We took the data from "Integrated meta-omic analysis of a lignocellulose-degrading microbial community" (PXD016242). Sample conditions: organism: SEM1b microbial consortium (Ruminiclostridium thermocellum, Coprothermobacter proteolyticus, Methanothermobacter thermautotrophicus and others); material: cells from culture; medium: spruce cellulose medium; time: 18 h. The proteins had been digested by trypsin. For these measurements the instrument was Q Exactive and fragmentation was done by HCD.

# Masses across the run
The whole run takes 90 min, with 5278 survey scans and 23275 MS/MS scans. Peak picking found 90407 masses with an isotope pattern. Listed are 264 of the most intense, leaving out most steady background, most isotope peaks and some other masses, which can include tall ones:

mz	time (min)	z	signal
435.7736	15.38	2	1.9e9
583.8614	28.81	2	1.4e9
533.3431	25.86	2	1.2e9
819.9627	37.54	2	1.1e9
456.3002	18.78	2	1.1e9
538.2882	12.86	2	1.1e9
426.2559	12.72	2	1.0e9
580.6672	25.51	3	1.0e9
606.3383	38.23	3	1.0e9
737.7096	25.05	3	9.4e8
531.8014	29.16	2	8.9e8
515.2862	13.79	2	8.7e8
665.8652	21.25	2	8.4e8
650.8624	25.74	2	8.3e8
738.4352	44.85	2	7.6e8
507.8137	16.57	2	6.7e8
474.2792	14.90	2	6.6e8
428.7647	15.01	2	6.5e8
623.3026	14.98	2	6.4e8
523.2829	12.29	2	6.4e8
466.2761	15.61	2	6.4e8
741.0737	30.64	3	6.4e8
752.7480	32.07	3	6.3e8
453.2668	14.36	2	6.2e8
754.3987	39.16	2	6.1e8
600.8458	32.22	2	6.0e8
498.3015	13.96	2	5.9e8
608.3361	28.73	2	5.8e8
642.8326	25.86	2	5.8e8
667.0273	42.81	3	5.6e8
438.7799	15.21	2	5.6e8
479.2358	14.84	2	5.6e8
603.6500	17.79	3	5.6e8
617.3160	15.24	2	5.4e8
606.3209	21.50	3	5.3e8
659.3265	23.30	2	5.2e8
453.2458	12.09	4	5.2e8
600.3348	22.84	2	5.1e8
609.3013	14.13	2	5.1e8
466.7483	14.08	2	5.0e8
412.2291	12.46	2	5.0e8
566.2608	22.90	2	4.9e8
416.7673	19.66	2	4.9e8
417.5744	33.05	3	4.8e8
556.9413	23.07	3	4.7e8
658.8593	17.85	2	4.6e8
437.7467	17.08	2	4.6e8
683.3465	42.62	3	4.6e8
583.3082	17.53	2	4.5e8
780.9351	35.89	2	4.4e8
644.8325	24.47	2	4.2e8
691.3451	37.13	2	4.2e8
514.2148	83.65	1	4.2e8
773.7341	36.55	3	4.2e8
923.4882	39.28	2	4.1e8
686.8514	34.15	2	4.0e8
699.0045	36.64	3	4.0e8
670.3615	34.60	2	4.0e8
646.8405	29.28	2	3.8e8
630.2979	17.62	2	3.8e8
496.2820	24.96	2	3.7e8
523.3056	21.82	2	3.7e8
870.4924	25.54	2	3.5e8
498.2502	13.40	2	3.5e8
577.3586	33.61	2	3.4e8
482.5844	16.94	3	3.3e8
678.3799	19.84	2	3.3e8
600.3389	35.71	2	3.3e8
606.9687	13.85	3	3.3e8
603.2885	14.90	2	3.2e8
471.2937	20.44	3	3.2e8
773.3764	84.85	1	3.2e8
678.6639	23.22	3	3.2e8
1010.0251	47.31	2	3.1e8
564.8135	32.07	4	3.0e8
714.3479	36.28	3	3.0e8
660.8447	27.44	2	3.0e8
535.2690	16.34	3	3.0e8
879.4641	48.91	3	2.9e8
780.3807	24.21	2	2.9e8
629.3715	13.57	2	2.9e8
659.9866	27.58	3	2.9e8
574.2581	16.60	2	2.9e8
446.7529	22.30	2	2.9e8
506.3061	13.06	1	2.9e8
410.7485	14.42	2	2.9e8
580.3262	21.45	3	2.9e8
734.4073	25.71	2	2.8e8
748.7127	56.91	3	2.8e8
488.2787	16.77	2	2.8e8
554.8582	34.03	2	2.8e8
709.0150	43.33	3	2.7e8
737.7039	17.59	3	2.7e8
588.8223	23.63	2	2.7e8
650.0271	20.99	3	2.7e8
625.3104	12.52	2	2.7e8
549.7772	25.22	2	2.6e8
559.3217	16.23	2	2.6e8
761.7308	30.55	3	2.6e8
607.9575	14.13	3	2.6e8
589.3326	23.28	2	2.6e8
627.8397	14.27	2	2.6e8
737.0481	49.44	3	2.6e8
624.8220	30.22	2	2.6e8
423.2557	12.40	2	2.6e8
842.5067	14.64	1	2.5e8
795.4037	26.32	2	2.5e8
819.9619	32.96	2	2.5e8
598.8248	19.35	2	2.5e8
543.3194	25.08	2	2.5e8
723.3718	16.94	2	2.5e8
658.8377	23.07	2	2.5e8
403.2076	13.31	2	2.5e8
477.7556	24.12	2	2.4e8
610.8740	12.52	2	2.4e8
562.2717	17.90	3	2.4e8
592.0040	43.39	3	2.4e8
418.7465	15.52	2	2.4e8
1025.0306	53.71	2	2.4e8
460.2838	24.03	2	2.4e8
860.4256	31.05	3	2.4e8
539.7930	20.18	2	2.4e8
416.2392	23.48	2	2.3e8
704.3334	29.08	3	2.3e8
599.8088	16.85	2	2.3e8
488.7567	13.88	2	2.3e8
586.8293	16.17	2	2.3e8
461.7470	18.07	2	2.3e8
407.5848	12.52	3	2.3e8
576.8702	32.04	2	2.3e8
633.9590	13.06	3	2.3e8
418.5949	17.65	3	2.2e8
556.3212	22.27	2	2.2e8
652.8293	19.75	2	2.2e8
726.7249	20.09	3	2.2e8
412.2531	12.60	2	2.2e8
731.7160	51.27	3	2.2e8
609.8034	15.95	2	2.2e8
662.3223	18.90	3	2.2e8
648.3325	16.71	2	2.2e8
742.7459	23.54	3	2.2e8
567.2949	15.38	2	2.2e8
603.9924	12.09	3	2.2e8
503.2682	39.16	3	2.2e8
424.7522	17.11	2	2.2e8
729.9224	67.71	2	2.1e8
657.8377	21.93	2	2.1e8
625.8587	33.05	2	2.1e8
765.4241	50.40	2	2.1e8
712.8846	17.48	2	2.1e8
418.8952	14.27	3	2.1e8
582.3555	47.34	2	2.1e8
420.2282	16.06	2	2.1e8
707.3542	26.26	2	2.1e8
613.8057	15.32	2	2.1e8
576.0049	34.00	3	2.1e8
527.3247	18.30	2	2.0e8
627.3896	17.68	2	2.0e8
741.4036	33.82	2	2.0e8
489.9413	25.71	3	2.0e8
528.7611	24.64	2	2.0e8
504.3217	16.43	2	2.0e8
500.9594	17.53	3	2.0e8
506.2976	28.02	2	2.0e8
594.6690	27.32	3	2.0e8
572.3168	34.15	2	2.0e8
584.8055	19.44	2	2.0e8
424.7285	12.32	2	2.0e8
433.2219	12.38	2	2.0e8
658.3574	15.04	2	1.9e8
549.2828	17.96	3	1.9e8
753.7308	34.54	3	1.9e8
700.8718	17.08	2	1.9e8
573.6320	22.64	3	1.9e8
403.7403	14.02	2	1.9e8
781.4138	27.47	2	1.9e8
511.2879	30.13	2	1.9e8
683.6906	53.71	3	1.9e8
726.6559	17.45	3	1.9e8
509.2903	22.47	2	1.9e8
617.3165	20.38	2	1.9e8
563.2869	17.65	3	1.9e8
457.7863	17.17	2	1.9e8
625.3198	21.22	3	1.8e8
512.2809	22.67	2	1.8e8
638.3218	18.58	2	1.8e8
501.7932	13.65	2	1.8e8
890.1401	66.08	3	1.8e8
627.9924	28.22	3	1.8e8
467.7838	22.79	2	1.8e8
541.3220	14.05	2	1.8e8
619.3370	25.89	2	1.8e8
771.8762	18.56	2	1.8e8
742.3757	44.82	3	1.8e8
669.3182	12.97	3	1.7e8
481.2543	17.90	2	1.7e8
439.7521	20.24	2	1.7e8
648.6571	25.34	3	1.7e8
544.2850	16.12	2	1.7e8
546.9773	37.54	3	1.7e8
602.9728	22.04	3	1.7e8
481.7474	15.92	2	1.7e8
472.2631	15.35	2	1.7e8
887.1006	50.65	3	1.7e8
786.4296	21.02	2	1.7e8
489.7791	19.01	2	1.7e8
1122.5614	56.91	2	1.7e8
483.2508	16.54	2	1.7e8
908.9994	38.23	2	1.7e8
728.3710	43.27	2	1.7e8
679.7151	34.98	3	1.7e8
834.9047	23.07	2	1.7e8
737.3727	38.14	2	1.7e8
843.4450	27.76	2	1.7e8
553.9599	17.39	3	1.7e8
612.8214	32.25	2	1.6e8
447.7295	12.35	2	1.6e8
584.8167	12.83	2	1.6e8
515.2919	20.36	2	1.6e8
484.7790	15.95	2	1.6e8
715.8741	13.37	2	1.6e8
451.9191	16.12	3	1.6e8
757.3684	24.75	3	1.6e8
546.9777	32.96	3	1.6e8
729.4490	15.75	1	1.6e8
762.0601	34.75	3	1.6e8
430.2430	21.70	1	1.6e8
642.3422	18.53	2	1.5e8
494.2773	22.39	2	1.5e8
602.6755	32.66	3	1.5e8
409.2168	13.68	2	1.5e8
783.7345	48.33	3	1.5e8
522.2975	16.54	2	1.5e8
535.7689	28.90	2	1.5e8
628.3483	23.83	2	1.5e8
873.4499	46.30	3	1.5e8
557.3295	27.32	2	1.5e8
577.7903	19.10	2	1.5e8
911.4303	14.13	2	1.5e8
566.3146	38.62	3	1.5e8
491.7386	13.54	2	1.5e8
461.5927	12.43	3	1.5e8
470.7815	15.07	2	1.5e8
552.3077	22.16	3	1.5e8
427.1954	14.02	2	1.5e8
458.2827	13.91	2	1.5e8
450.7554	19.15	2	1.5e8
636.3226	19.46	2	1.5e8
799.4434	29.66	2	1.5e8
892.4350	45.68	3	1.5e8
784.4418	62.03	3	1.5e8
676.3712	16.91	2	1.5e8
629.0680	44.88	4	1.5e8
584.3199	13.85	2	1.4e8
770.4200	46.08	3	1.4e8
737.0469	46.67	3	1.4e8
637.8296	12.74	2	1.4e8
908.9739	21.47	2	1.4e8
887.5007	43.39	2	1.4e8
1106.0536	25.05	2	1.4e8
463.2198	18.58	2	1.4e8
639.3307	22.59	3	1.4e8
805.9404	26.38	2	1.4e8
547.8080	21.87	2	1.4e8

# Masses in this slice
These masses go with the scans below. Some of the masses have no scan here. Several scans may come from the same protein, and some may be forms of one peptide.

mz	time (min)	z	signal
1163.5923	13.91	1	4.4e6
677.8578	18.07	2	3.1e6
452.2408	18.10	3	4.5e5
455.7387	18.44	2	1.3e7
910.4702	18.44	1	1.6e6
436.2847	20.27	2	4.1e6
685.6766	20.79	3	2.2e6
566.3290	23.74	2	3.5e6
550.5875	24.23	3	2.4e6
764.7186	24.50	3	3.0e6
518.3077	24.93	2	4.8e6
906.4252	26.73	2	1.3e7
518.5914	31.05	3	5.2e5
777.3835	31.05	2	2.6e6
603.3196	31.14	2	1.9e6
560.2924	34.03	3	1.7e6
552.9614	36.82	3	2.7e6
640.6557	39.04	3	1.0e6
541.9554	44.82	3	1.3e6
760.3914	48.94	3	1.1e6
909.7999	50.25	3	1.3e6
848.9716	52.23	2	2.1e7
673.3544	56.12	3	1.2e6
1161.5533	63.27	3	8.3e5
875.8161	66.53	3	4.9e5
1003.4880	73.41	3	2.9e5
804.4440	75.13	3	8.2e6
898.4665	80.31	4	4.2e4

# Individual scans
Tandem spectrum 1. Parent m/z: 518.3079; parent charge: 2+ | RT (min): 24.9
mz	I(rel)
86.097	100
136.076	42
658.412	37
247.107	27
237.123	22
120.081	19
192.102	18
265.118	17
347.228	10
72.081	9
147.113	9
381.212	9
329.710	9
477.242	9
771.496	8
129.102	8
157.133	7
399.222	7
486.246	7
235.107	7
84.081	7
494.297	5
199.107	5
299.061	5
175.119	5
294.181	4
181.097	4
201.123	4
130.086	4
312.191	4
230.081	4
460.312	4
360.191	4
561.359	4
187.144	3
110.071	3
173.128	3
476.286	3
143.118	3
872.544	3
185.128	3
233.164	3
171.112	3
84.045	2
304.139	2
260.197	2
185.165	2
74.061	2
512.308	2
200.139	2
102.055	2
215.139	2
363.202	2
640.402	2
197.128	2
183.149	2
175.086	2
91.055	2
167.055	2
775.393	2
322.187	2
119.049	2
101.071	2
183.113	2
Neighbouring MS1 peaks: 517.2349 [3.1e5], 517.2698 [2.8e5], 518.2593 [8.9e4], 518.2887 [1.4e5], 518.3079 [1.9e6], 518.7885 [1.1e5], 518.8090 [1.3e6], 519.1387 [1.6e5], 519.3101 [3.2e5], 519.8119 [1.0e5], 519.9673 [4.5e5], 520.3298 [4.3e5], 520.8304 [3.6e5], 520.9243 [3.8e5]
ID: YTIPTISIK (firm, 99%)
Fragment ions: 147.113 y1+ +K, 260.197 y2+ +I, 347.228 y3+ +S, 460.312 y4+ +I, 561.359 y5+ +T, 658.412 y6+ +P, 329.710 y6++, 771.496 y7+ +I, 872.544 y8+ +T, 265.118 b2+ +YT, 129.102 y1-H2O+, 130.086 y1-NH3+, 640.402 y6-H2O+, 247.107 b2-H2O+, 360.191 b3-H2O+, 237.123 a2+, 171.112 internal PT-CO, 173.128 internal IS-CO, 181.097 internal PT-H2O, 183.113 internal IS-H2O, 187.144 internal TI-CO, 197.128 internal TI-H2O, 199.107 internal PT, 201.123 internal IS, 215.139 internal TI, 294.181 internal TIP-H2O, 312.191 internal TIP, 399.222 internal PTIS, 512.308 internal PTISI, 74.061 imm(T), 84.081 imm(K-NH3), 86.097 imm(L/I), 136.076 imm(Y)

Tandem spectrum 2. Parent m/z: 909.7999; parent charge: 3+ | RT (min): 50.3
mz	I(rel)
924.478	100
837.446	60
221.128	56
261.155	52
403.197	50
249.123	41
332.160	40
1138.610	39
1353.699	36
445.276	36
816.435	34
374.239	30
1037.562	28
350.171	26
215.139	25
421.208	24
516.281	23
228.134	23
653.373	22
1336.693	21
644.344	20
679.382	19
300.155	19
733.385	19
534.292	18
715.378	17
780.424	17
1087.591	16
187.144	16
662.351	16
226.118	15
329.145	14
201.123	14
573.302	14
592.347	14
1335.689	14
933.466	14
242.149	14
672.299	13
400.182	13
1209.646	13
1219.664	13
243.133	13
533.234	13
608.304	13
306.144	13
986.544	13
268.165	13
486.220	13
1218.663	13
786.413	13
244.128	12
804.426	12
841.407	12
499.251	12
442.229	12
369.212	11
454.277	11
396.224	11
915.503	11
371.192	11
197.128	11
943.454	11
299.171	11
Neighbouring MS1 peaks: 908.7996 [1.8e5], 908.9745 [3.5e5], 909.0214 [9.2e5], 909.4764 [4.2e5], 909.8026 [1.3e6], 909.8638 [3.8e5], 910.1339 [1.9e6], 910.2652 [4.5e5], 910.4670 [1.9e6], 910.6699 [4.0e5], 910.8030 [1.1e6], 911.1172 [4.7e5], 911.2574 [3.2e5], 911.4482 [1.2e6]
ID: no confident match

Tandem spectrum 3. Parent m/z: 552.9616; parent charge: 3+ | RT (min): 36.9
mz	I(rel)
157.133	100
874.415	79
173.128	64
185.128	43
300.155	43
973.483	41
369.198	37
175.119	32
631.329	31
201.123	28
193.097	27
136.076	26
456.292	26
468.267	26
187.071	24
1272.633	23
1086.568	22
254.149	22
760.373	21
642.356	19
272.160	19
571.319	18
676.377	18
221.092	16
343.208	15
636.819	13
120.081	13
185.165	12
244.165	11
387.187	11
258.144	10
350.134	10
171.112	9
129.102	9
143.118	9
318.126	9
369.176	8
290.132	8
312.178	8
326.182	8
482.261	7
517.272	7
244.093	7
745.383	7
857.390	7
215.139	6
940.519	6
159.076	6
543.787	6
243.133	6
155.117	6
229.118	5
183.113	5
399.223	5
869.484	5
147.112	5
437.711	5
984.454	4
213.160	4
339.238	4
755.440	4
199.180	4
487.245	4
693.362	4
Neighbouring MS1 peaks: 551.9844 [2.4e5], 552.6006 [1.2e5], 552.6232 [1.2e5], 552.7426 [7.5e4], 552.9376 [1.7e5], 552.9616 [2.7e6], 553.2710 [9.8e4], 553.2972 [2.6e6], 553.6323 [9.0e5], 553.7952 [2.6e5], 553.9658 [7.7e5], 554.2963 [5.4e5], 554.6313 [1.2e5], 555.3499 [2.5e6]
ID: ALSIGELVNEYVGHR (firm, 99%)
Fragment ions: 175.119 y1+ +R, 312.178 y2+ +H, 369.198 y3+ +G, 468.267 y4+ +V, 631.329 y5+ +Y, 760.373 y6+ +E, 874.415 y7+ +N, 437.711 y7++, 973.483 y8+ +V, 487.245 y8++, 1086.568 y9+ +L, 543.787 y9++, 1272.633 y11+ +GE, 636.819 y11++, 693.362 y12++ +I, 185.128 b2+ +AL, 272.160 b3+ +S, 857.390 y7-NH3+, 254.149 b3-H2O+, 157.133 a2+, 244.165 a3+, 143.118 internal IG-CO, 159.076 internal GE-CO, 171.112 internal IG, 173.128 internal LS-CO, 183.113 internal LS-H2O, 185.165 internal LV-CO, 187.071 internal GE, 201.123 internal LS, 213.160 internal LV, 215.139 internal EL-CO, 243.133 internal EL, 244.093 internal NE, 258.144 internal SIG, 300.155 internal IGE, 387.187 internal SIGE, 399.223 internal GELV, 136.076 imm(Y)

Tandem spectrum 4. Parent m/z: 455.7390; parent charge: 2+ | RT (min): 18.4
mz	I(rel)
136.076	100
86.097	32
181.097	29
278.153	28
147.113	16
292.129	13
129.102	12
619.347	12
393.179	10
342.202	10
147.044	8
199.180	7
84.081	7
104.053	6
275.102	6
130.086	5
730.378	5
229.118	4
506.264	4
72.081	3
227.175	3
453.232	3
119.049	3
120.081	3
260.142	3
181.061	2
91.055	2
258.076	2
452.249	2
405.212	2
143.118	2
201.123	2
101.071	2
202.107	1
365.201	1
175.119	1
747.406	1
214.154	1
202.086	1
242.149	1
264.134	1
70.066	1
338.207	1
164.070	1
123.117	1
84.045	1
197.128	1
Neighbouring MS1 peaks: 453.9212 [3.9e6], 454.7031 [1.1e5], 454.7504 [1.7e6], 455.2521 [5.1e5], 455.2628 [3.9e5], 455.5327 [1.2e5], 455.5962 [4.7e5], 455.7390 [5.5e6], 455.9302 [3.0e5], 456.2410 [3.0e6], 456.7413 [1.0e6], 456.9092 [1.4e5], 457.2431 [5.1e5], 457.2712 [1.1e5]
ID: YQLLDMK (firm, 99%)
Fragment ions: 147.113 y1+ +K, 278.153 y2+ +M, 393.179 y3+ +D, 506.264 y4+ +L, 619.347 y5+ +L, 747.406 y6+ +Q, 292.129 b2+ +YQ, 405.212 b3+ +L, 129.102 y1-H2O+, 130.086 y1-NH3+, 260.142 y2-H2O+, 730.378 y6-NH3+, 365.201 y6-H2O++, 275.102 b2-NH3+, 264.134 a2+, 199.180 internal LL-CO, 201.123 internal LD-CO, 214.154 internal QL-CO, 227.175 internal LL, 229.118 internal LD, 242.149 internal QL, 342.202 internal LLD, 84.045 imm(Q-NH3), 84.081 imm(K-NH3), 86.097 imm(L/I), 101.071 imm(Q), 104.053 imm(M), 136.076 imm(Y)

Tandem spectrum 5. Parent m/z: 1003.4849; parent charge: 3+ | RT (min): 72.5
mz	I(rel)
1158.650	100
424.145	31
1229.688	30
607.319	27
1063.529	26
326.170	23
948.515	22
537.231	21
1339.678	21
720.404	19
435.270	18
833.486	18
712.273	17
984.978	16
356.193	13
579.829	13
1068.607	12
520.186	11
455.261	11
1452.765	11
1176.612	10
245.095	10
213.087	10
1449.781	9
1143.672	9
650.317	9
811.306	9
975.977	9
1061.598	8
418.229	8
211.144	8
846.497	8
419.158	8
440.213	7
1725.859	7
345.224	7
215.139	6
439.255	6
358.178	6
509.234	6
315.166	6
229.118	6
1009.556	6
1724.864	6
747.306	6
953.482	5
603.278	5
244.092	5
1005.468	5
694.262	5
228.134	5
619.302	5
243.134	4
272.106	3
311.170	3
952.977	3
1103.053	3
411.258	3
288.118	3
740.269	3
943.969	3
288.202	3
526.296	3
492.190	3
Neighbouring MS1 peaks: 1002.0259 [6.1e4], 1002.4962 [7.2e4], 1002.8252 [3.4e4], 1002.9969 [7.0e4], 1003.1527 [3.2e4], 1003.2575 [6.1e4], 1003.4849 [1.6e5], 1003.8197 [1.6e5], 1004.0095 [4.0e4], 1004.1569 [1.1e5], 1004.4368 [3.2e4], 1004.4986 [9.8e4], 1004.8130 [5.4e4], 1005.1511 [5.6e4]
ID: none found

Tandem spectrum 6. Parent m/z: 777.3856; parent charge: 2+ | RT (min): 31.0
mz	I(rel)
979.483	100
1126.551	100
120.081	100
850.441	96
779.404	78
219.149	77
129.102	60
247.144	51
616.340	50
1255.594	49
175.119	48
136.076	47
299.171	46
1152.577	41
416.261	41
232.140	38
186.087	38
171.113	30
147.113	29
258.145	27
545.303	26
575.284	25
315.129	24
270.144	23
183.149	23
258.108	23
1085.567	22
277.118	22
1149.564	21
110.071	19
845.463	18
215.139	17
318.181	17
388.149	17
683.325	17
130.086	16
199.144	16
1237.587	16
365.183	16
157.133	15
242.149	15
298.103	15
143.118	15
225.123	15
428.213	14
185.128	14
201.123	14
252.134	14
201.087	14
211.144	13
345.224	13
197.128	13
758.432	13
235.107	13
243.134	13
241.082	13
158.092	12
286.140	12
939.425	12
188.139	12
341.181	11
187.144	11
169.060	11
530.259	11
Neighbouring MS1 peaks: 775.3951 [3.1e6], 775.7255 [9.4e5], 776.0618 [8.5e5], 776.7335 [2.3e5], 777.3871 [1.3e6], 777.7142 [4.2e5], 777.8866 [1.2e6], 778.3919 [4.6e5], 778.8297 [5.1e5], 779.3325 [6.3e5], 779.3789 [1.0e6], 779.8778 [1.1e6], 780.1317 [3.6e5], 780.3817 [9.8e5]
ID: LGQEFEAYAQ[Deamidated]AIGR (firm, 99%)
Fragment ions: 175.119 y1+ +R, 232.140 y2+ +G, 345.224 y3+ +I, 416.261 y4+ +A, 545.303 y5+ +Q[Deamidated], 616.340 y6+ +A, 779.404 y7+ +Y, 850.441 y8+ +A, 979.483 y9+ +E, 1126.551 y10+ +F, 1255.594 y11+ +E, 171.113 b2+ +LG, 299.171 b3+ +Q, 428.213 b4+ +E, 575.284 b5+ +F, 158.092 y1-NH3+, 1237.587 y11-H2O+, 683.325 y12-H2O++, 143.118 a2+, 157.133 internal AI-CO, 185.128 internal AI, 186.087 internal GQ, 201.087 internal EA, 235.107 internal AY, 242.149 internal AIG, 258.108 internal QE, 277.118 internal EF, 315.129 internal GQE, 120.081 imm(F), 136.076 imm(Y)

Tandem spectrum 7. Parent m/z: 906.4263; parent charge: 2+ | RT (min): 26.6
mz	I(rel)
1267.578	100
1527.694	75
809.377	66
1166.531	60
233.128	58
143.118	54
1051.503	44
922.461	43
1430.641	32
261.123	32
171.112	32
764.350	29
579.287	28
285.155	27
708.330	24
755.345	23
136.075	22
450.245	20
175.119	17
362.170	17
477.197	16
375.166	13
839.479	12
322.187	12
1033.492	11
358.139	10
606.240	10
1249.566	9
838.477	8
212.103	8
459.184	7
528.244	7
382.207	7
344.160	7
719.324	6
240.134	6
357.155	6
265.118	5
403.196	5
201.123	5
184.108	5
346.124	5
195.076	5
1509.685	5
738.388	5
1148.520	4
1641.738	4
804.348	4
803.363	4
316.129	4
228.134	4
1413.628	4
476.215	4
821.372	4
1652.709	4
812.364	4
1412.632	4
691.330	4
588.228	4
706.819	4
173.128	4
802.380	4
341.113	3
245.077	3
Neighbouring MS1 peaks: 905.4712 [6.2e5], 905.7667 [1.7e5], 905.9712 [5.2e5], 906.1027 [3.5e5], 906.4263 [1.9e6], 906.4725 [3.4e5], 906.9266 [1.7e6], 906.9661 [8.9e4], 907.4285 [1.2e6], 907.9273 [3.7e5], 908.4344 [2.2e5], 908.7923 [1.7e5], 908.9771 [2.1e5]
ID: no reliable match

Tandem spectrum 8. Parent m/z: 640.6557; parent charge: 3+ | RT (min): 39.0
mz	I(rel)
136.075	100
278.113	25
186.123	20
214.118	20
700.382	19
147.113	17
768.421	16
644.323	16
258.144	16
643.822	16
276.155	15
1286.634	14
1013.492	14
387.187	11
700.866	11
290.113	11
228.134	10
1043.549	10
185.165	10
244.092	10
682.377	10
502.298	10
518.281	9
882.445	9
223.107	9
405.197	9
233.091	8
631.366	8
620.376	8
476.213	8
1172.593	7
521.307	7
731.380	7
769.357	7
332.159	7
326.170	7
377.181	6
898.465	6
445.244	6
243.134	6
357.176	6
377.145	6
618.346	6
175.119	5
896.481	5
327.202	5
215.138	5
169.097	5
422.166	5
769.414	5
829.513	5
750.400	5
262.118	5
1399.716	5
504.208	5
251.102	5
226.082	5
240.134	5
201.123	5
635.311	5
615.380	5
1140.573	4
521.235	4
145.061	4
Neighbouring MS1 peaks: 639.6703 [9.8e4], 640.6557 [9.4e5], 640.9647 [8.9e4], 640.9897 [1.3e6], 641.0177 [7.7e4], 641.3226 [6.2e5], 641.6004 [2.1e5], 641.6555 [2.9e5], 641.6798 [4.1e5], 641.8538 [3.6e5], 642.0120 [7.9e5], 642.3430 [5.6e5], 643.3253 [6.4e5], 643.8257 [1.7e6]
ID: GSYNVINEFQHLIEEK (firm, 99%)
Fragment ions: 147.113 y1+ +K, 276.155 y2+ +E, 405.197 y3+ +E, 518.281 y4+ +I, 631.366 y5+ +L, 768.421 y6+ +H, 896.481 y7+ +Q, 1043.549 y8+ +F, 1172.593 y9+ +E, 1286.634 y10+ +N, 643.822 y10++, 1399.716 y11+ +I, 145.061 b2+ +GS, 422.166 b4+ +YN, 521.235 b5+ +V, 258.144 y2-H2O+, 387.187 y3-H2O+, 635.311 y10-NH3++, 290.113 b3-H2O+, 504.208 b5-NH3+, 186.123 internal NV-CO, 214.118 internal NV, 215.138 internal IE-CO, 223.107 internal SY-CO, 226.082 internal NE-H2O, 228.134 internal IN, 233.091 internal SY-H2O, 243.134 internal IE, 244.092 internal NE, 251.102 internal SY, 278.113 internal YN, 327.202 internal NVI, 357.176 internal INE, 377.181 internal YNV, 136.075 imm(Y), 644.323 y10++ iso1

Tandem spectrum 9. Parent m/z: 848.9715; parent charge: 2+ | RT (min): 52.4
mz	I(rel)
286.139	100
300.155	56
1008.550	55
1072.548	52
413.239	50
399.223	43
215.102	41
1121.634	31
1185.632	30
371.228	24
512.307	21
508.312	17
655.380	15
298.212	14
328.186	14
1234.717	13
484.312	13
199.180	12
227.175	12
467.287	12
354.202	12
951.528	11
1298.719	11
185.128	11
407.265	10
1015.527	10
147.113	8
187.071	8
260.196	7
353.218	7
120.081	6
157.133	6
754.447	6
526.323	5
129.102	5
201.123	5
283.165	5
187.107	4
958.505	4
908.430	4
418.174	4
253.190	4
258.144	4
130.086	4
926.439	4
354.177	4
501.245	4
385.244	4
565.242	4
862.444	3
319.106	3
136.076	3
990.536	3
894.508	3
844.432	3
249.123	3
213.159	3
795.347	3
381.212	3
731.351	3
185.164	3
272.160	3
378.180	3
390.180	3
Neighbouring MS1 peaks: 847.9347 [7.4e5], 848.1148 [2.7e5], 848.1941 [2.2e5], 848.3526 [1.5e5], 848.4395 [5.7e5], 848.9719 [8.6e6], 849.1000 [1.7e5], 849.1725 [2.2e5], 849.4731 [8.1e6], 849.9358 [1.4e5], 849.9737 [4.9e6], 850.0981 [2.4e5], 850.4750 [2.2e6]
ID: ALDVLSFQNSKALYK (tentative, 50%)
Fragment ions: 147.113 y1+ +K, 951.528 y8+, 1185.632 y10+ +SF, 1298.719 y11+ +L, 185.128 b2+ +AL, 300.155 b3+ +D, 399.223 b4+ +V, 512.307 b5+ +L, 129.102 y1-H2O+, 130.086 y1-NH3+, 381.212 b4-H2O+, 157.133 a2+, 272.160 a3+, 371.228 a4+, 484.312 a5+, 328.186 internal LDV, 120.081 imm(F), 136.076 imm(Y)

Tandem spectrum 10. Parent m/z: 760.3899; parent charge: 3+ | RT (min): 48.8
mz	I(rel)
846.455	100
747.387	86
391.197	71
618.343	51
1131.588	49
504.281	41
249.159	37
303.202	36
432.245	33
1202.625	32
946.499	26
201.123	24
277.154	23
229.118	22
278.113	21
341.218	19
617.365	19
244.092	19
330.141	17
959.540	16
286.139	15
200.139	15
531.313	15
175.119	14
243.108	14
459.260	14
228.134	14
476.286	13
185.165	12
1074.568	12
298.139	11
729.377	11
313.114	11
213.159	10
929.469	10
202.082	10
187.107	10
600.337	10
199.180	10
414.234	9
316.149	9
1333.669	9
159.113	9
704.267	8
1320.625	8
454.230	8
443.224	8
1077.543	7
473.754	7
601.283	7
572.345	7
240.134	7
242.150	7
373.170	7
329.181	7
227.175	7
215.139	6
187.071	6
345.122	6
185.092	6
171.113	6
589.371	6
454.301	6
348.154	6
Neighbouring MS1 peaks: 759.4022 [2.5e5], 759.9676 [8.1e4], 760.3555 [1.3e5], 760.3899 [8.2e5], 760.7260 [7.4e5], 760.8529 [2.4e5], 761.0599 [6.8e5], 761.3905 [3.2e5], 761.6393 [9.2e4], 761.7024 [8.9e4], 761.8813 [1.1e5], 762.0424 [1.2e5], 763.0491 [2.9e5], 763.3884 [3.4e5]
ID: IYNLLSNQMAGDIVESVEGVK (firm, 99%)
Fragment ions: 303.202 y3+ +GVK, 432.245 y4+ +E, 531.313 y5+ +V, 618.343 y6+ +S, 747.387 y7+ +E, 846.455 y8+ +V, 959.540 y9+ +I, 1074.568 y10+ +D, 1131.588 y11+ +G, 1202.625 y12+ +A, 1333.669 y13+ +M, 277.154 b2+ +IY, 391.197 b3+ +N, 504.281 b4+ +L, 617.365 b5+ +L, 946.499 b8+ +SNQ, 1077.543 b9+ +M, 1320.625 b12+ +AGD, 414.234 y4-H2O+, 729.377 y7-H2O+, 600.337 b5-NH3+, 929.469 b8-NH3+, 249.159 a2+, 476.286 a4+, 589.371 a5+, 159.113 internal SV-CO, 185.165 internal IV-CO, 187.071 internal EG, 187.107 internal SV, 199.180 internal LL-CO, 200.139 internal NL-CO, 201.123 internal LS, 202.082 internal SN, 213.159 internal IV, 227.175 internal LL, 228.134 internal NL, 229.118 internal DI, 243.108 internal NQ, 244.092 internal AGD, 278.113 internal YN, 286.139 internal GDI, 298.139 internal VES-H2O, 316.149 internal VES, 330.141 internal SNQ, 341.218 internal NLL, 373.170 internal SVEG, 443.224 internal LSNQ

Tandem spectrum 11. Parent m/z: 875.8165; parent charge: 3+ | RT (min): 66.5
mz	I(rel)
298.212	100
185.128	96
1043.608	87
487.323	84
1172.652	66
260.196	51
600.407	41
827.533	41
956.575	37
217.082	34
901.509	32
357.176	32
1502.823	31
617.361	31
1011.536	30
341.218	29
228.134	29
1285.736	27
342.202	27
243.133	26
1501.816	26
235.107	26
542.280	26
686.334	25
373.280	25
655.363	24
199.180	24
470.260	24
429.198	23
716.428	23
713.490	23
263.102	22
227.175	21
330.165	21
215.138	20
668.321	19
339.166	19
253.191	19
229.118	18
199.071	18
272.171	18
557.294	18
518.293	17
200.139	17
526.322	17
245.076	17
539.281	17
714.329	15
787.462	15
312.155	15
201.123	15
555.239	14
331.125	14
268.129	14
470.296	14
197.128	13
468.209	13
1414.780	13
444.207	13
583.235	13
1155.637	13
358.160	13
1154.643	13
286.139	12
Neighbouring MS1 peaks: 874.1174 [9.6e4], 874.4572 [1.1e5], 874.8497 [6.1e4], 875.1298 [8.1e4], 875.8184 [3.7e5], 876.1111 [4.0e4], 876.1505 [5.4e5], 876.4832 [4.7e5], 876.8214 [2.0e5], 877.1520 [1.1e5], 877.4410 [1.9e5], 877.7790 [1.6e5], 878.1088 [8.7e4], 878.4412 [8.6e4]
ID: ALILDEPTSALSELESENLLNLLK (firm, 99%)
Fragment ions: 260.196 y2+ +LK, 373.280 y3+ +L, 487.323 y4+ +N, 600.407 y5+ +L, 713.490 y6+ +L, 827.533 y7+ +N, 956.575 y8+ +E, 1043.608 y9+ +S, 1172.652 y10+ +E, 1285.736 y11+ +L, 1414.780 y12+ +E, 1501.816 y13+ +S, 185.128 b2+ +AL, 298.212 b3+ +I, 526.322 b5+ +LD, 655.363 b6+ +E, 1011.536 b10+, 470.296 y4-NH3+, 1154.643 y10-H2O+, 199.071 internal SE-H2O, 199.180 internal LI-CO, 200.139 internal NL-CO, 201.123 internal LS, 215.138 internal EL-CO, 217.082 internal SE, 227.175 internal LI, 228.134 internal NL, 229.118 internal LD, 243.133 internal EL, 245.076 internal DE, 268.129 internal PTS-H2O, 286.139 internal PTS, 312.155 internal LSE-H2O, 330.165 internal LSE, 331.125 internal SEN, 339.166 internal ENL-H2O, 341.218 internal NLL, 342.202 internal ILD, 357.176 internal ENL, 358.160 internal LDE, 444.207 internal SENL, 470.260 internal ENLL, 557.294 internal PTSALS, 1155.637 y10-H2O+ iso1, 1502.823 y13+ iso1

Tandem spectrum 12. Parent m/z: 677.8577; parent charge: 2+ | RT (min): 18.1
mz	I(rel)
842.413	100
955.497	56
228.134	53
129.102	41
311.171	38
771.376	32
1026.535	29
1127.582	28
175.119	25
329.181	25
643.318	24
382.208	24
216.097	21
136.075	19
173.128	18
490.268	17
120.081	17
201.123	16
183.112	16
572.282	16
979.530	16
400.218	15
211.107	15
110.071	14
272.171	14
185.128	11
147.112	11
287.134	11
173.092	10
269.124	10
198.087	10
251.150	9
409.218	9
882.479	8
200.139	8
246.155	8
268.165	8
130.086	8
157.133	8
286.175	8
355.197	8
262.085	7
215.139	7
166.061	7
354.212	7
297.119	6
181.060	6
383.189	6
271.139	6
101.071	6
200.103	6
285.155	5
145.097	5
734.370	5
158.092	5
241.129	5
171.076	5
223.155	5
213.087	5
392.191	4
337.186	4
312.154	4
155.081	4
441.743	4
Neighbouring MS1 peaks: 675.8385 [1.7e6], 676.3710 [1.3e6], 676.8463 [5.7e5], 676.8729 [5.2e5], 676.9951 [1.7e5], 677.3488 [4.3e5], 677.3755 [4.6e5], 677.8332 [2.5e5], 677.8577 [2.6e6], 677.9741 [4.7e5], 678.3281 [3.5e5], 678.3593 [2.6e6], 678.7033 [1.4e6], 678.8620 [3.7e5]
ID: LNTAIAQAYYAR (firm, 99%)
Fragment ions: 175.119 y1+ +R, 246.155 y2+ +A, 409.218 y3+ +Y, 572.282 y4+ +Y, 643.318 y5+ +A, 771.376 y6+ +Q, 842.413 y7+ +A, 955.497 y8+ +I, 1026.535 y9+ +A, 1127.582 y10+ +T, 228.134 b2+ +LN, 329.181 b3+ +T, 400.218 b4+ +A, 158.092 y1-NH3+, 392.191 y3-NH3+, 211.107 b2-NH3+, 311.171 b3-H2O+, 312.154 b3-NH3+, 382.208 b4-H2O+, 383.189 b4-NH3+, 200.139 a2+, 145.097 internal TA-CO, 155.081 internal TA-H2O, 157.133 internal AI-CO, 173.092 internal TA, 185.128 internal AI, 198.087 internal NT-H2O, 200.103 internal AQ, 216.097 internal NT, 268.165 internal TAI-H2O, 269.124 internal NTA-H2O, 271.139 internal AQA, 286.175 internal TAI, 287.134 internal NTA, 101.071 imm(Q), 136.075 imm(Y)

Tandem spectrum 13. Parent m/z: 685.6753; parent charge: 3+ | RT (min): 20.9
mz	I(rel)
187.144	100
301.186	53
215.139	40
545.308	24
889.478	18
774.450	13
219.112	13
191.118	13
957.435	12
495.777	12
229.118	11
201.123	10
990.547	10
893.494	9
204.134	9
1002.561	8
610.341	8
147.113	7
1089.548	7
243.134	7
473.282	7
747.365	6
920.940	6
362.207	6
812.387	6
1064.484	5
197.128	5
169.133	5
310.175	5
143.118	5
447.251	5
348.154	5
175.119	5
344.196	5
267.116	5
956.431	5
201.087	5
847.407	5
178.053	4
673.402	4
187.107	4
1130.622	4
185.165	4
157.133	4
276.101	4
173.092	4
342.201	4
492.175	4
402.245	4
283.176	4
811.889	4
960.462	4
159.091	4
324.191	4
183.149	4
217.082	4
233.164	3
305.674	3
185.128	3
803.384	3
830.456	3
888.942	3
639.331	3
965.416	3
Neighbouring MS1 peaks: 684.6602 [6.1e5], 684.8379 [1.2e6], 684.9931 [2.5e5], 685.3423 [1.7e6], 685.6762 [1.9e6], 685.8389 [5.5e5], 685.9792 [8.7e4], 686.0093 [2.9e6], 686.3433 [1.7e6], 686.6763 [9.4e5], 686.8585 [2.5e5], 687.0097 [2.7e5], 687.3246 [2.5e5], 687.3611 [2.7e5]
ID: MYTLGHDFVPPSVHAGGLR isolated at M+1 (fair, 80%)
Fragment ions: 175.119 y1+ +R, 402.245 y4+ +GGL, 473.282 y5+ +A, 610.341 y6+ +H, 305.674 y6++, 893.494 y9+ +PSV, 447.251 y9++, 990.547 y10+ +P, 495.777 y10++, 545.308 y11++ +V, 965.416 b8+, 1064.484 b9+ +V, 267.116 a2+

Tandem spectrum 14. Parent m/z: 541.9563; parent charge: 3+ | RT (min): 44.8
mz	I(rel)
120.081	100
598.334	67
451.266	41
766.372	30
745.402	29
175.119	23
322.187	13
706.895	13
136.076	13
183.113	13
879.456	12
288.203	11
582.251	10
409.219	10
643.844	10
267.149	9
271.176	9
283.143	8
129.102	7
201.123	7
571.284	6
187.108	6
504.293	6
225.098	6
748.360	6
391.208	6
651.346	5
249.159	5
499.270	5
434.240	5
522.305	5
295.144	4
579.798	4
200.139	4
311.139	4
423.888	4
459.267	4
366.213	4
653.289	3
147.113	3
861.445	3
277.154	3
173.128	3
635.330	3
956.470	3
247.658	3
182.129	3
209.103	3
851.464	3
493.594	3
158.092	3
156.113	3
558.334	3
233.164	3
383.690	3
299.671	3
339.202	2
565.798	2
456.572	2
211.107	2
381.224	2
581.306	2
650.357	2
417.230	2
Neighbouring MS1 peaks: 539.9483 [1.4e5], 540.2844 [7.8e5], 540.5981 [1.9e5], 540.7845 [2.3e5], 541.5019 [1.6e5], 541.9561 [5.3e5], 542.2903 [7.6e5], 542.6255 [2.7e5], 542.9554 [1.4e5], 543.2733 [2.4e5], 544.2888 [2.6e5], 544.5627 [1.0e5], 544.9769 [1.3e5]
ID: LAHSIEDLFFYLR (firm, 99%)
Fragment ions: 175.119 y1+ +R, 288.203 y2+ +L, 451.266 y3+ +Y, 598.334 y4+ +F, 299.671 y4++, 745.402 y5+ +F, 322.187 b3+ +LAH, 409.219 b4+ +S, 522.305 b5+ +I, 651.346 b6+ +E, 766.372 b7+ +D, 383.690 b7++, 879.456 b8+ +L, 158.092 y1-NH3+, 271.176 y2-NH3+, 434.240 y3-NH3+, 581.306 y4-NH3+, 391.208 b4-H2O+, 504.293 b5-H2O+, 748.360 b7-H2O+, 861.445 b8-H2O+, 381.224 a4+, 851.464 a8+, 173.128 internal SI-CO, 183.113 internal SI-H2O, 201.123 internal SI, 209.103 internal AH, 225.098 internal HS, 249.159 internal YL-CO, 267.149 internal FF-CO, 277.154 internal YL, 283.143 internal FY-CO, 295.144 internal FF, 311.139 internal FY, 120.081 imm(F), 136.076 imm(Y)

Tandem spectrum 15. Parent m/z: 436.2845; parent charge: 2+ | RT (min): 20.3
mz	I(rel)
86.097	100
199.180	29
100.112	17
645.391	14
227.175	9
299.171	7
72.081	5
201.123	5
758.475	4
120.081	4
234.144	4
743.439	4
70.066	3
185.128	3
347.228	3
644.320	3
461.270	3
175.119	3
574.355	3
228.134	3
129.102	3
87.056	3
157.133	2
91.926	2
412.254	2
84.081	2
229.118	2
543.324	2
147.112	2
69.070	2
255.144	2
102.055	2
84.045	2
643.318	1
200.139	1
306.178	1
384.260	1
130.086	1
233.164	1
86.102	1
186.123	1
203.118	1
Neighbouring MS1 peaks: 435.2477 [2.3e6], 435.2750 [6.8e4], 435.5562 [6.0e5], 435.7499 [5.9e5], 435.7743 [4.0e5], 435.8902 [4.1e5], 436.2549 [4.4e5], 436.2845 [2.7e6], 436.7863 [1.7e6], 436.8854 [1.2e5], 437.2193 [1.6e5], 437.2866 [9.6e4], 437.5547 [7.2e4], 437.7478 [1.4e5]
ID: ILAINLSK (firm, 99%)
Fragment ions: 147.112 y1+ +K, 234.144 y2+ +S, 347.228 y3+ +L, 461.270 y4+ +N, 574.355 y5+ +I, 645.391 y6+ +A, 758.475 y7+ +L, 227.175 b2+ +IL, 129.102 y1-H2O+, 130.086 y1-NH3+, 199.180 a2+, 157.133 internal LA-CO, 185.128 internal LA, 200.139 internal IN-CO, 201.123 internal LS, 228.134 internal IN, 299.171 internal AIN, 412.254 internal LAIN, 84.081 imm(K-NH3), 86.097 imm(L/I), 87.056 imm(N)

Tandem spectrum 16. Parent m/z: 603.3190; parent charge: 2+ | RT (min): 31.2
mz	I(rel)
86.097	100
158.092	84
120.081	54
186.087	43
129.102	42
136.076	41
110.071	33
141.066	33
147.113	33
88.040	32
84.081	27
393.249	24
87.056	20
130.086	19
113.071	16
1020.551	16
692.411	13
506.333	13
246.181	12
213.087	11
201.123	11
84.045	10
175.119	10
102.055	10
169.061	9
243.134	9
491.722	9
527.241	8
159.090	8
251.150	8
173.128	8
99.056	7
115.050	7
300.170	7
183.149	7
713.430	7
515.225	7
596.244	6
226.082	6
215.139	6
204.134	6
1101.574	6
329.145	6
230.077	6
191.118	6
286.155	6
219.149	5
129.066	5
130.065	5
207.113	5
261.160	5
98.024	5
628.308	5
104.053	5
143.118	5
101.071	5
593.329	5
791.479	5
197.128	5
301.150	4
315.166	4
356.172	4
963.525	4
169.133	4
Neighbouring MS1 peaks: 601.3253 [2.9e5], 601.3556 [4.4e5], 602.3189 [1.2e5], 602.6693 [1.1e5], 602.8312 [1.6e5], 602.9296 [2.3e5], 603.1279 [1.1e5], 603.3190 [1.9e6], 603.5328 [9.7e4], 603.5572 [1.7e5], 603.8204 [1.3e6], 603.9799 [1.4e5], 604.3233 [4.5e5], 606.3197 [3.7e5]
ID: NAGGDVWIFVK (firm, 99%)
Fragment ions: 147.113 y1+ +K, 246.181 y2+ +V, 393.249 y3+ +F, 506.333 y4+ +I, 692.411 y5+ +W, 791.479 y6+ +V, 963.525 y8+ +GD, 1020.551 y9+ +G, 186.087 b2+ +NA, 129.102 y1-H2O+, 130.086 y1-NH3+, 169.061 b2-NH3+, 226.082 b3-NH3+, 87.056 a1+, 158.092 a2+, 101.071 internal AG-CO, 115.050 internal GG, 129.066 internal AG, 230.077 internal GGD, 261.160 internal IF, 286.155 internal VW, 300.170 internal WI, 329.145 internal GGDV, 84.081 imm(K-NH3), 86.097 imm(L/I), 88.040 imm(D), 120.081 imm(F), 159.090 imm(W)

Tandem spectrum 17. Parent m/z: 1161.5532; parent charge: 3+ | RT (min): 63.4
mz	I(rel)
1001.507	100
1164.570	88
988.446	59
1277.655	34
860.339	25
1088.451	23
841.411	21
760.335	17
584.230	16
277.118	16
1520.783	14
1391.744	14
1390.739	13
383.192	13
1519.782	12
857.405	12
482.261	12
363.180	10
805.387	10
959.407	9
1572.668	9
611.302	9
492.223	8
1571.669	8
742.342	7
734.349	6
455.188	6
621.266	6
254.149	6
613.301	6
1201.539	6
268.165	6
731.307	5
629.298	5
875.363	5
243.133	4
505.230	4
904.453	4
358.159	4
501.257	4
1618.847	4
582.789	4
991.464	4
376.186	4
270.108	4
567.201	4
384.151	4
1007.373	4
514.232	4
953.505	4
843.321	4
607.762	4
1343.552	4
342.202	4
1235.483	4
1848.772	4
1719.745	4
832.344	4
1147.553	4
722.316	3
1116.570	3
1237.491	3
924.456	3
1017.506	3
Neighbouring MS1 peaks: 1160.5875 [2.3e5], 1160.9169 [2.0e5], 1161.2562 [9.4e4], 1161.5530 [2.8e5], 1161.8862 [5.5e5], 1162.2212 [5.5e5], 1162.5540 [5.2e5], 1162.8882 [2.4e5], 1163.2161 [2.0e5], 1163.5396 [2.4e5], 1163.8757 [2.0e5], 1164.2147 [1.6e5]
ID: unidentified

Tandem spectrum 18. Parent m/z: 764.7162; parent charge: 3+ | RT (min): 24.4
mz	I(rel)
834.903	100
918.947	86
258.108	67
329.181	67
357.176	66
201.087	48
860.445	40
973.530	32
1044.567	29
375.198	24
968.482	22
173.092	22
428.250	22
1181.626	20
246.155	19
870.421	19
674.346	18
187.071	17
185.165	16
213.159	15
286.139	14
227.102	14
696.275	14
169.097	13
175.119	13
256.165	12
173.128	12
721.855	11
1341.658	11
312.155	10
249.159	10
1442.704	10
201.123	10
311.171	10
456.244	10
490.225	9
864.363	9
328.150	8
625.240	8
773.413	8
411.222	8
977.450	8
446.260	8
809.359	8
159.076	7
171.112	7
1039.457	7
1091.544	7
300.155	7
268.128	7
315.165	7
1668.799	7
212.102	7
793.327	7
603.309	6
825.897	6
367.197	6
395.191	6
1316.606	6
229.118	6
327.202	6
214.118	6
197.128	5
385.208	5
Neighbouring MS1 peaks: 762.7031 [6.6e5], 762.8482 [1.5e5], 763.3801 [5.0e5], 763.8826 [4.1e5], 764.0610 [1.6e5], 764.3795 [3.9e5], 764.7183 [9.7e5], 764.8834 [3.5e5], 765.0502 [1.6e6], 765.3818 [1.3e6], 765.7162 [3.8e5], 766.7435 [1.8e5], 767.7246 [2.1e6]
ID: AEGVVPAPETC[Carbamidomethyl]HAISVAIDEAR (firm, 99%)
Fragment ions: 175.119 y1+ +R, 246.155 y2+ +A, 375.198 y3+ +E, 490.225 y4+ +D, 603.309 y5+ +I, 674.346 y6+ +A, 773.413 y7+ +V, 860.445 y8+ +S, 973.530 y9+ +I, 1044.567 y10+ +A, 1181.626 y11+ +H, 1341.658 y12+ +C[Carbamidomethyl], 1442.704 y13+ +T, 721.855 y13++, 1668.799 y15+ +PE, 834.903 y15++, 870.421 y16++ +A, 918.947 y17++ +P, 968.482 y18++ +V, 201.087 b2+ +AE, 258.108 b3+ +G, 357.176 b4+ +V, 456.244 b5+ +V, 825.897 y15-H2O++, 173.092 a2+, 329.181 a4+, 428.250 a5+, 159.076 internal EG-CO, 169.097 internal PA, 171.112 internal VA, 173.128 internal IS-CO, 187.071 internal EG, 197.128 internal VP, 201.123 internal IS, 227.102 internal PE, 229.118 internal ID, 256.165 internal GVV, 268.128 internal EGV-H2O, 286.139 internal EGV, 300.155 internal AID, 328.150 internal PET, 385.208 internal EGVV, 395.191 internal PAPE, 625.240 internal PETC[Carbamidomethyl]H, 696.275 internal PETC[Carbamidomethyl]HA

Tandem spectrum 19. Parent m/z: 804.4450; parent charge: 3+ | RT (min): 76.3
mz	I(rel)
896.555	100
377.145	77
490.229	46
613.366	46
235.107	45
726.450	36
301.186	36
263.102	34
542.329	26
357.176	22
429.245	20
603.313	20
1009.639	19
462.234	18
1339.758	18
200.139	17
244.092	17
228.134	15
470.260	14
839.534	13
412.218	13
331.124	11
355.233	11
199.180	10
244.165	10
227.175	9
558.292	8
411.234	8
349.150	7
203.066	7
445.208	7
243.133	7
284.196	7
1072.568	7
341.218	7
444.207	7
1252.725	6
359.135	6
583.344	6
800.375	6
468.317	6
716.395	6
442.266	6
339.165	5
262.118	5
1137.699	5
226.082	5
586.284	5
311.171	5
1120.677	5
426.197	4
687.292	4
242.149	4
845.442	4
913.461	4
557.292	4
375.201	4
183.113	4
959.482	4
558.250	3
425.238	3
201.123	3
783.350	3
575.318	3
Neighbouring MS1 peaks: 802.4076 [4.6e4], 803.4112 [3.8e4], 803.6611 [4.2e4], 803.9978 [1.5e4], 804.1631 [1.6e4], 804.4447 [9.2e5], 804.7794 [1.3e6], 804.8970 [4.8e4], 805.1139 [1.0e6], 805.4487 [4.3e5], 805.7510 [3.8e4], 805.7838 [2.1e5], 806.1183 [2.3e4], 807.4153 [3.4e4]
ID: no peptide assigned

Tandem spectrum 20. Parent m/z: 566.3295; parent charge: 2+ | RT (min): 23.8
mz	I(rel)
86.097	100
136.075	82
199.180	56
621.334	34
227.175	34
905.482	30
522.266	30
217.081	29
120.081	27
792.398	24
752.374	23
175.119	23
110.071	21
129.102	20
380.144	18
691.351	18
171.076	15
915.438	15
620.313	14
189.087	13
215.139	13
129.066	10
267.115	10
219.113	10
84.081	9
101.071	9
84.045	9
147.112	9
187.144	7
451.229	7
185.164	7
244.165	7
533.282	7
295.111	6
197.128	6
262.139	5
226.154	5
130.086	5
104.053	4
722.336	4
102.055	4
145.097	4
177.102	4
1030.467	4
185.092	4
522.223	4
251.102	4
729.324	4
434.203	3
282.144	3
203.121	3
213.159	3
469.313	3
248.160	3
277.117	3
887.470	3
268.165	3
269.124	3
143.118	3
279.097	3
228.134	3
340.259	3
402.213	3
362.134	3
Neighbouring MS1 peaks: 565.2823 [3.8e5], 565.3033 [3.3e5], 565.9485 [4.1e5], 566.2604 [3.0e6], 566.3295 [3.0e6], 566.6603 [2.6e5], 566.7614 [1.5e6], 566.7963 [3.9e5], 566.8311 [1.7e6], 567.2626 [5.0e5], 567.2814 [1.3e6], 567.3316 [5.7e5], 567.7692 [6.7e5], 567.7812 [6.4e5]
ID: IILTASGGPFR (tentative, 50%) / LILTASGGPFR (tentative, 50%)
I/L variants: identical fragment masses.
Fragment ions (first sequence): 175.119 y1+ +R, 533.282 y5+, 620.313 y6+ +S, 691.351 y7+ +A, 792.398 y8+ +T, 905.482 y9+ +L, 227.175 b2+ +II, 340.259 b3+ +L, 402.213 y3-NH3+, 887.470 y9-H2O+, 199.180 a2+, 86.097 imm(L/I), 120.081 imm(F)
Apparently also in the isolation window: TDYMVAFER (2+), giving 217.081 b2+, 380.144 b3+, 451.229 y3+, 522.266 y4+, 621.334 y5+, 752.374 y6+, 915.438 y7+, 1030.467 y8+

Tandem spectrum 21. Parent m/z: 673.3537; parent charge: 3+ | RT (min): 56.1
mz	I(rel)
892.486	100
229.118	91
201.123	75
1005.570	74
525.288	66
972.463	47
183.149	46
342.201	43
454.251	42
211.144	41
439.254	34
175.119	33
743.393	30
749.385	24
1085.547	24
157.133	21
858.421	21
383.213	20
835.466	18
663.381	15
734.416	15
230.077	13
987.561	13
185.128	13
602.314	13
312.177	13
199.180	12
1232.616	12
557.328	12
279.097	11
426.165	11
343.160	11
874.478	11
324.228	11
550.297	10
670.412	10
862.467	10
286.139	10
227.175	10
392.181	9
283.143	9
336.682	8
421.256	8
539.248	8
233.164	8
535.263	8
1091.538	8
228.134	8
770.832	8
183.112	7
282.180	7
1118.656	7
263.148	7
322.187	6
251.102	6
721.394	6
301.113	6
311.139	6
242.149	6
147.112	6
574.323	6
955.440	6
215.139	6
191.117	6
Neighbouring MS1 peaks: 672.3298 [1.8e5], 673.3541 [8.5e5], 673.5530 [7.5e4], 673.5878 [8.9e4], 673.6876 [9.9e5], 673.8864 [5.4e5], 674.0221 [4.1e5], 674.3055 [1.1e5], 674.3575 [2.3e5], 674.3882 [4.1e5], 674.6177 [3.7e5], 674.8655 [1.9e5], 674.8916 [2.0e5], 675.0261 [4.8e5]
ID: LAPLLDYFINDAFAAAHR (firm, 99%)
Fragment ions: 175.119 y1+ +R, 312.177 y2+ +H, 383.213 y3+ +A, 454.251 y4+ +A, 525.288 y5+ +A, 263.148 y5++, 336.682 y6++ +F, 743.393 y7+ +A, 858.421 y8+ +D, 972.463 y9+ +N, 1085.547 y10+ +I, 1232.616 y11+ +F, 185.128 b2+ +LA, 282.180 b3+ +P, 955.440 y9-NH3+, 157.133 a2+, 301.113 internal NDA, 324.228 internal PLL, 343.160 internal IND, 392.181 internal LDY, 426.165 internal DYF, 439.254 internal PLLD, 539.248 internal LDYF, 602.314 internal PLLDY, 749.385 internal PLLDYF
Apparently also in the isolation window: DLILGTALEVFR (2+), giving 229.118 b2+, 322.187 y2+, 342.201 b3+, 421.256 y3+, 550.297 y4+, 663.381 y5+, 734.416 y6+, 835.466 y7+, 892.486 y8+, 1005.570 y9+, 1118.656 y10+

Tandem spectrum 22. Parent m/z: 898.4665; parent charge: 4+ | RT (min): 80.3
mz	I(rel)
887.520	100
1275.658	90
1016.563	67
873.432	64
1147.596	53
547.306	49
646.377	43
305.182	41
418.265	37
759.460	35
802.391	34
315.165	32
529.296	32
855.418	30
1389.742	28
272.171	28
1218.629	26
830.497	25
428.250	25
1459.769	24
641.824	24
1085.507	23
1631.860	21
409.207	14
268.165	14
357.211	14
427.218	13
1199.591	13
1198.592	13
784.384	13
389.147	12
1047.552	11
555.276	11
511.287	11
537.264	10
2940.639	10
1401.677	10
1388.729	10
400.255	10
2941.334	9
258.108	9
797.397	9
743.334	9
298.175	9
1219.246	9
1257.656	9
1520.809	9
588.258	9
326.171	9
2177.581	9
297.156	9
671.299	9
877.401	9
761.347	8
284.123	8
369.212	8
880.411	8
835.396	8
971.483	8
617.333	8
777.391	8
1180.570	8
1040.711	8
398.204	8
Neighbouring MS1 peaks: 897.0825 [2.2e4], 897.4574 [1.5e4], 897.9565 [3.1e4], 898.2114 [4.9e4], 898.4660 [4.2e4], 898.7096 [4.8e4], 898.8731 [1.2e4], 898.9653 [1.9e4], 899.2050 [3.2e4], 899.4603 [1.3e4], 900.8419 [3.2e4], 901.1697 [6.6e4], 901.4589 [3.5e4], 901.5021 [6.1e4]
ID: not identified

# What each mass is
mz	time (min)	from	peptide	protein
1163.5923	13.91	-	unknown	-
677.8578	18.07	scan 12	LNTAIAQAYYAR	trpB2
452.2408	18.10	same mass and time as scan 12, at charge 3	LNTAIAQAYYAR	trpB2
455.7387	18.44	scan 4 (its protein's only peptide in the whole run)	YQLLDMK	ackA (rests on one peptide)
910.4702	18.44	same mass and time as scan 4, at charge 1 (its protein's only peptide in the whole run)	YQLLDMK	ackA (rests on one peptide)
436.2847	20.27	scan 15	ILAINLSK	aspA
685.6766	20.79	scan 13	MYTLGHDFVPPSVHAGGLR isolated at M+1 (uncertain)	trpB2, if the peptide is right
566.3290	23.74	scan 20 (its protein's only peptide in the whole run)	IILTASGGPFR (I or L uncertain)	dxr (rests on one peptide)
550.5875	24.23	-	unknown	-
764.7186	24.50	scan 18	AEGVVPAPETC[Carbamidomethyl]HAISVAIDEAR	trpB2
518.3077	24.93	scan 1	YTIPTISIK	Chemotaxis protein CheA (A3DDL6)
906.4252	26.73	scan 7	unknown	-
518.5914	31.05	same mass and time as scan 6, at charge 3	LGQEFEAYAQ[Deamidated]AIGR	aspA
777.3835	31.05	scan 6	LGQEFEAYAQ[Deamidated]AIGR	aspA
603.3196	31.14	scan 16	NAGGDVWIFVK	Chemotaxis protein CheA (A3DDL6)
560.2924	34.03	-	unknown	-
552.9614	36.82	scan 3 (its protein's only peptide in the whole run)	ALSIGELVNEYVGHR	cstA (rests on one peptide)
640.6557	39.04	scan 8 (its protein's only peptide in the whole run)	GSYNVINEFQHLIEEK	(2Fe-2S) ferredoxin domain-containing protein (A3DCJ0) (rests on one peptide)
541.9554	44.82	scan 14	LAHSIEDLFFYLR	Chemotaxis protein CheA (A3DDL6)
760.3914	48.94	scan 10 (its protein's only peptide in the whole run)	IYNLLSNQMAGDIVESVEGVK	mat (rests on one peptide)
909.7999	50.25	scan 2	unknown	-
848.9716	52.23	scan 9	ALDVLSFQNSKALYK (only a guess)	Phosphohexomutase (A3DK32), if the peptide is right
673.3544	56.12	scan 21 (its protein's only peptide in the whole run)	LAPLLDYFINDAFAAAHR	pgk (rests on one peptide)
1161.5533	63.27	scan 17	unknown	-
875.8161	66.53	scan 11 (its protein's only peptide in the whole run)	ALILDEPTSALSELESENLLNLLK	mglA (rests on one peptide)
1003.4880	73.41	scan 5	unknown	-
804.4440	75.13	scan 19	unknown	-
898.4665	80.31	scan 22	unknown	-

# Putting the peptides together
- Scans 1, 14 and 16: 3 peptides of Chemotaxis protein CheA (Cthe_0810, A3DDL6, Acetivibrio thermocellus). These scans cover residues 67-79, 480-490 and 597-605 of its 715 residues.
- Scans 6 and 15: 2 peptides of Aspartate ammonia-lyase (Aspartase) (aspA, F4LW58, Tepidanaerobacter acetatoxydans). These scans cover residues 196-209 and 282-289 of its 466 residues.
- Scans 12 and 18: 2 peptides of Tryptophan synthase beta chain 2 (trpB2, O27520, Methanothermobacter thermautotrophicus). These scans cover residues 111-122 and 374-395 of its 429 residues. Scan 13 may belong here too.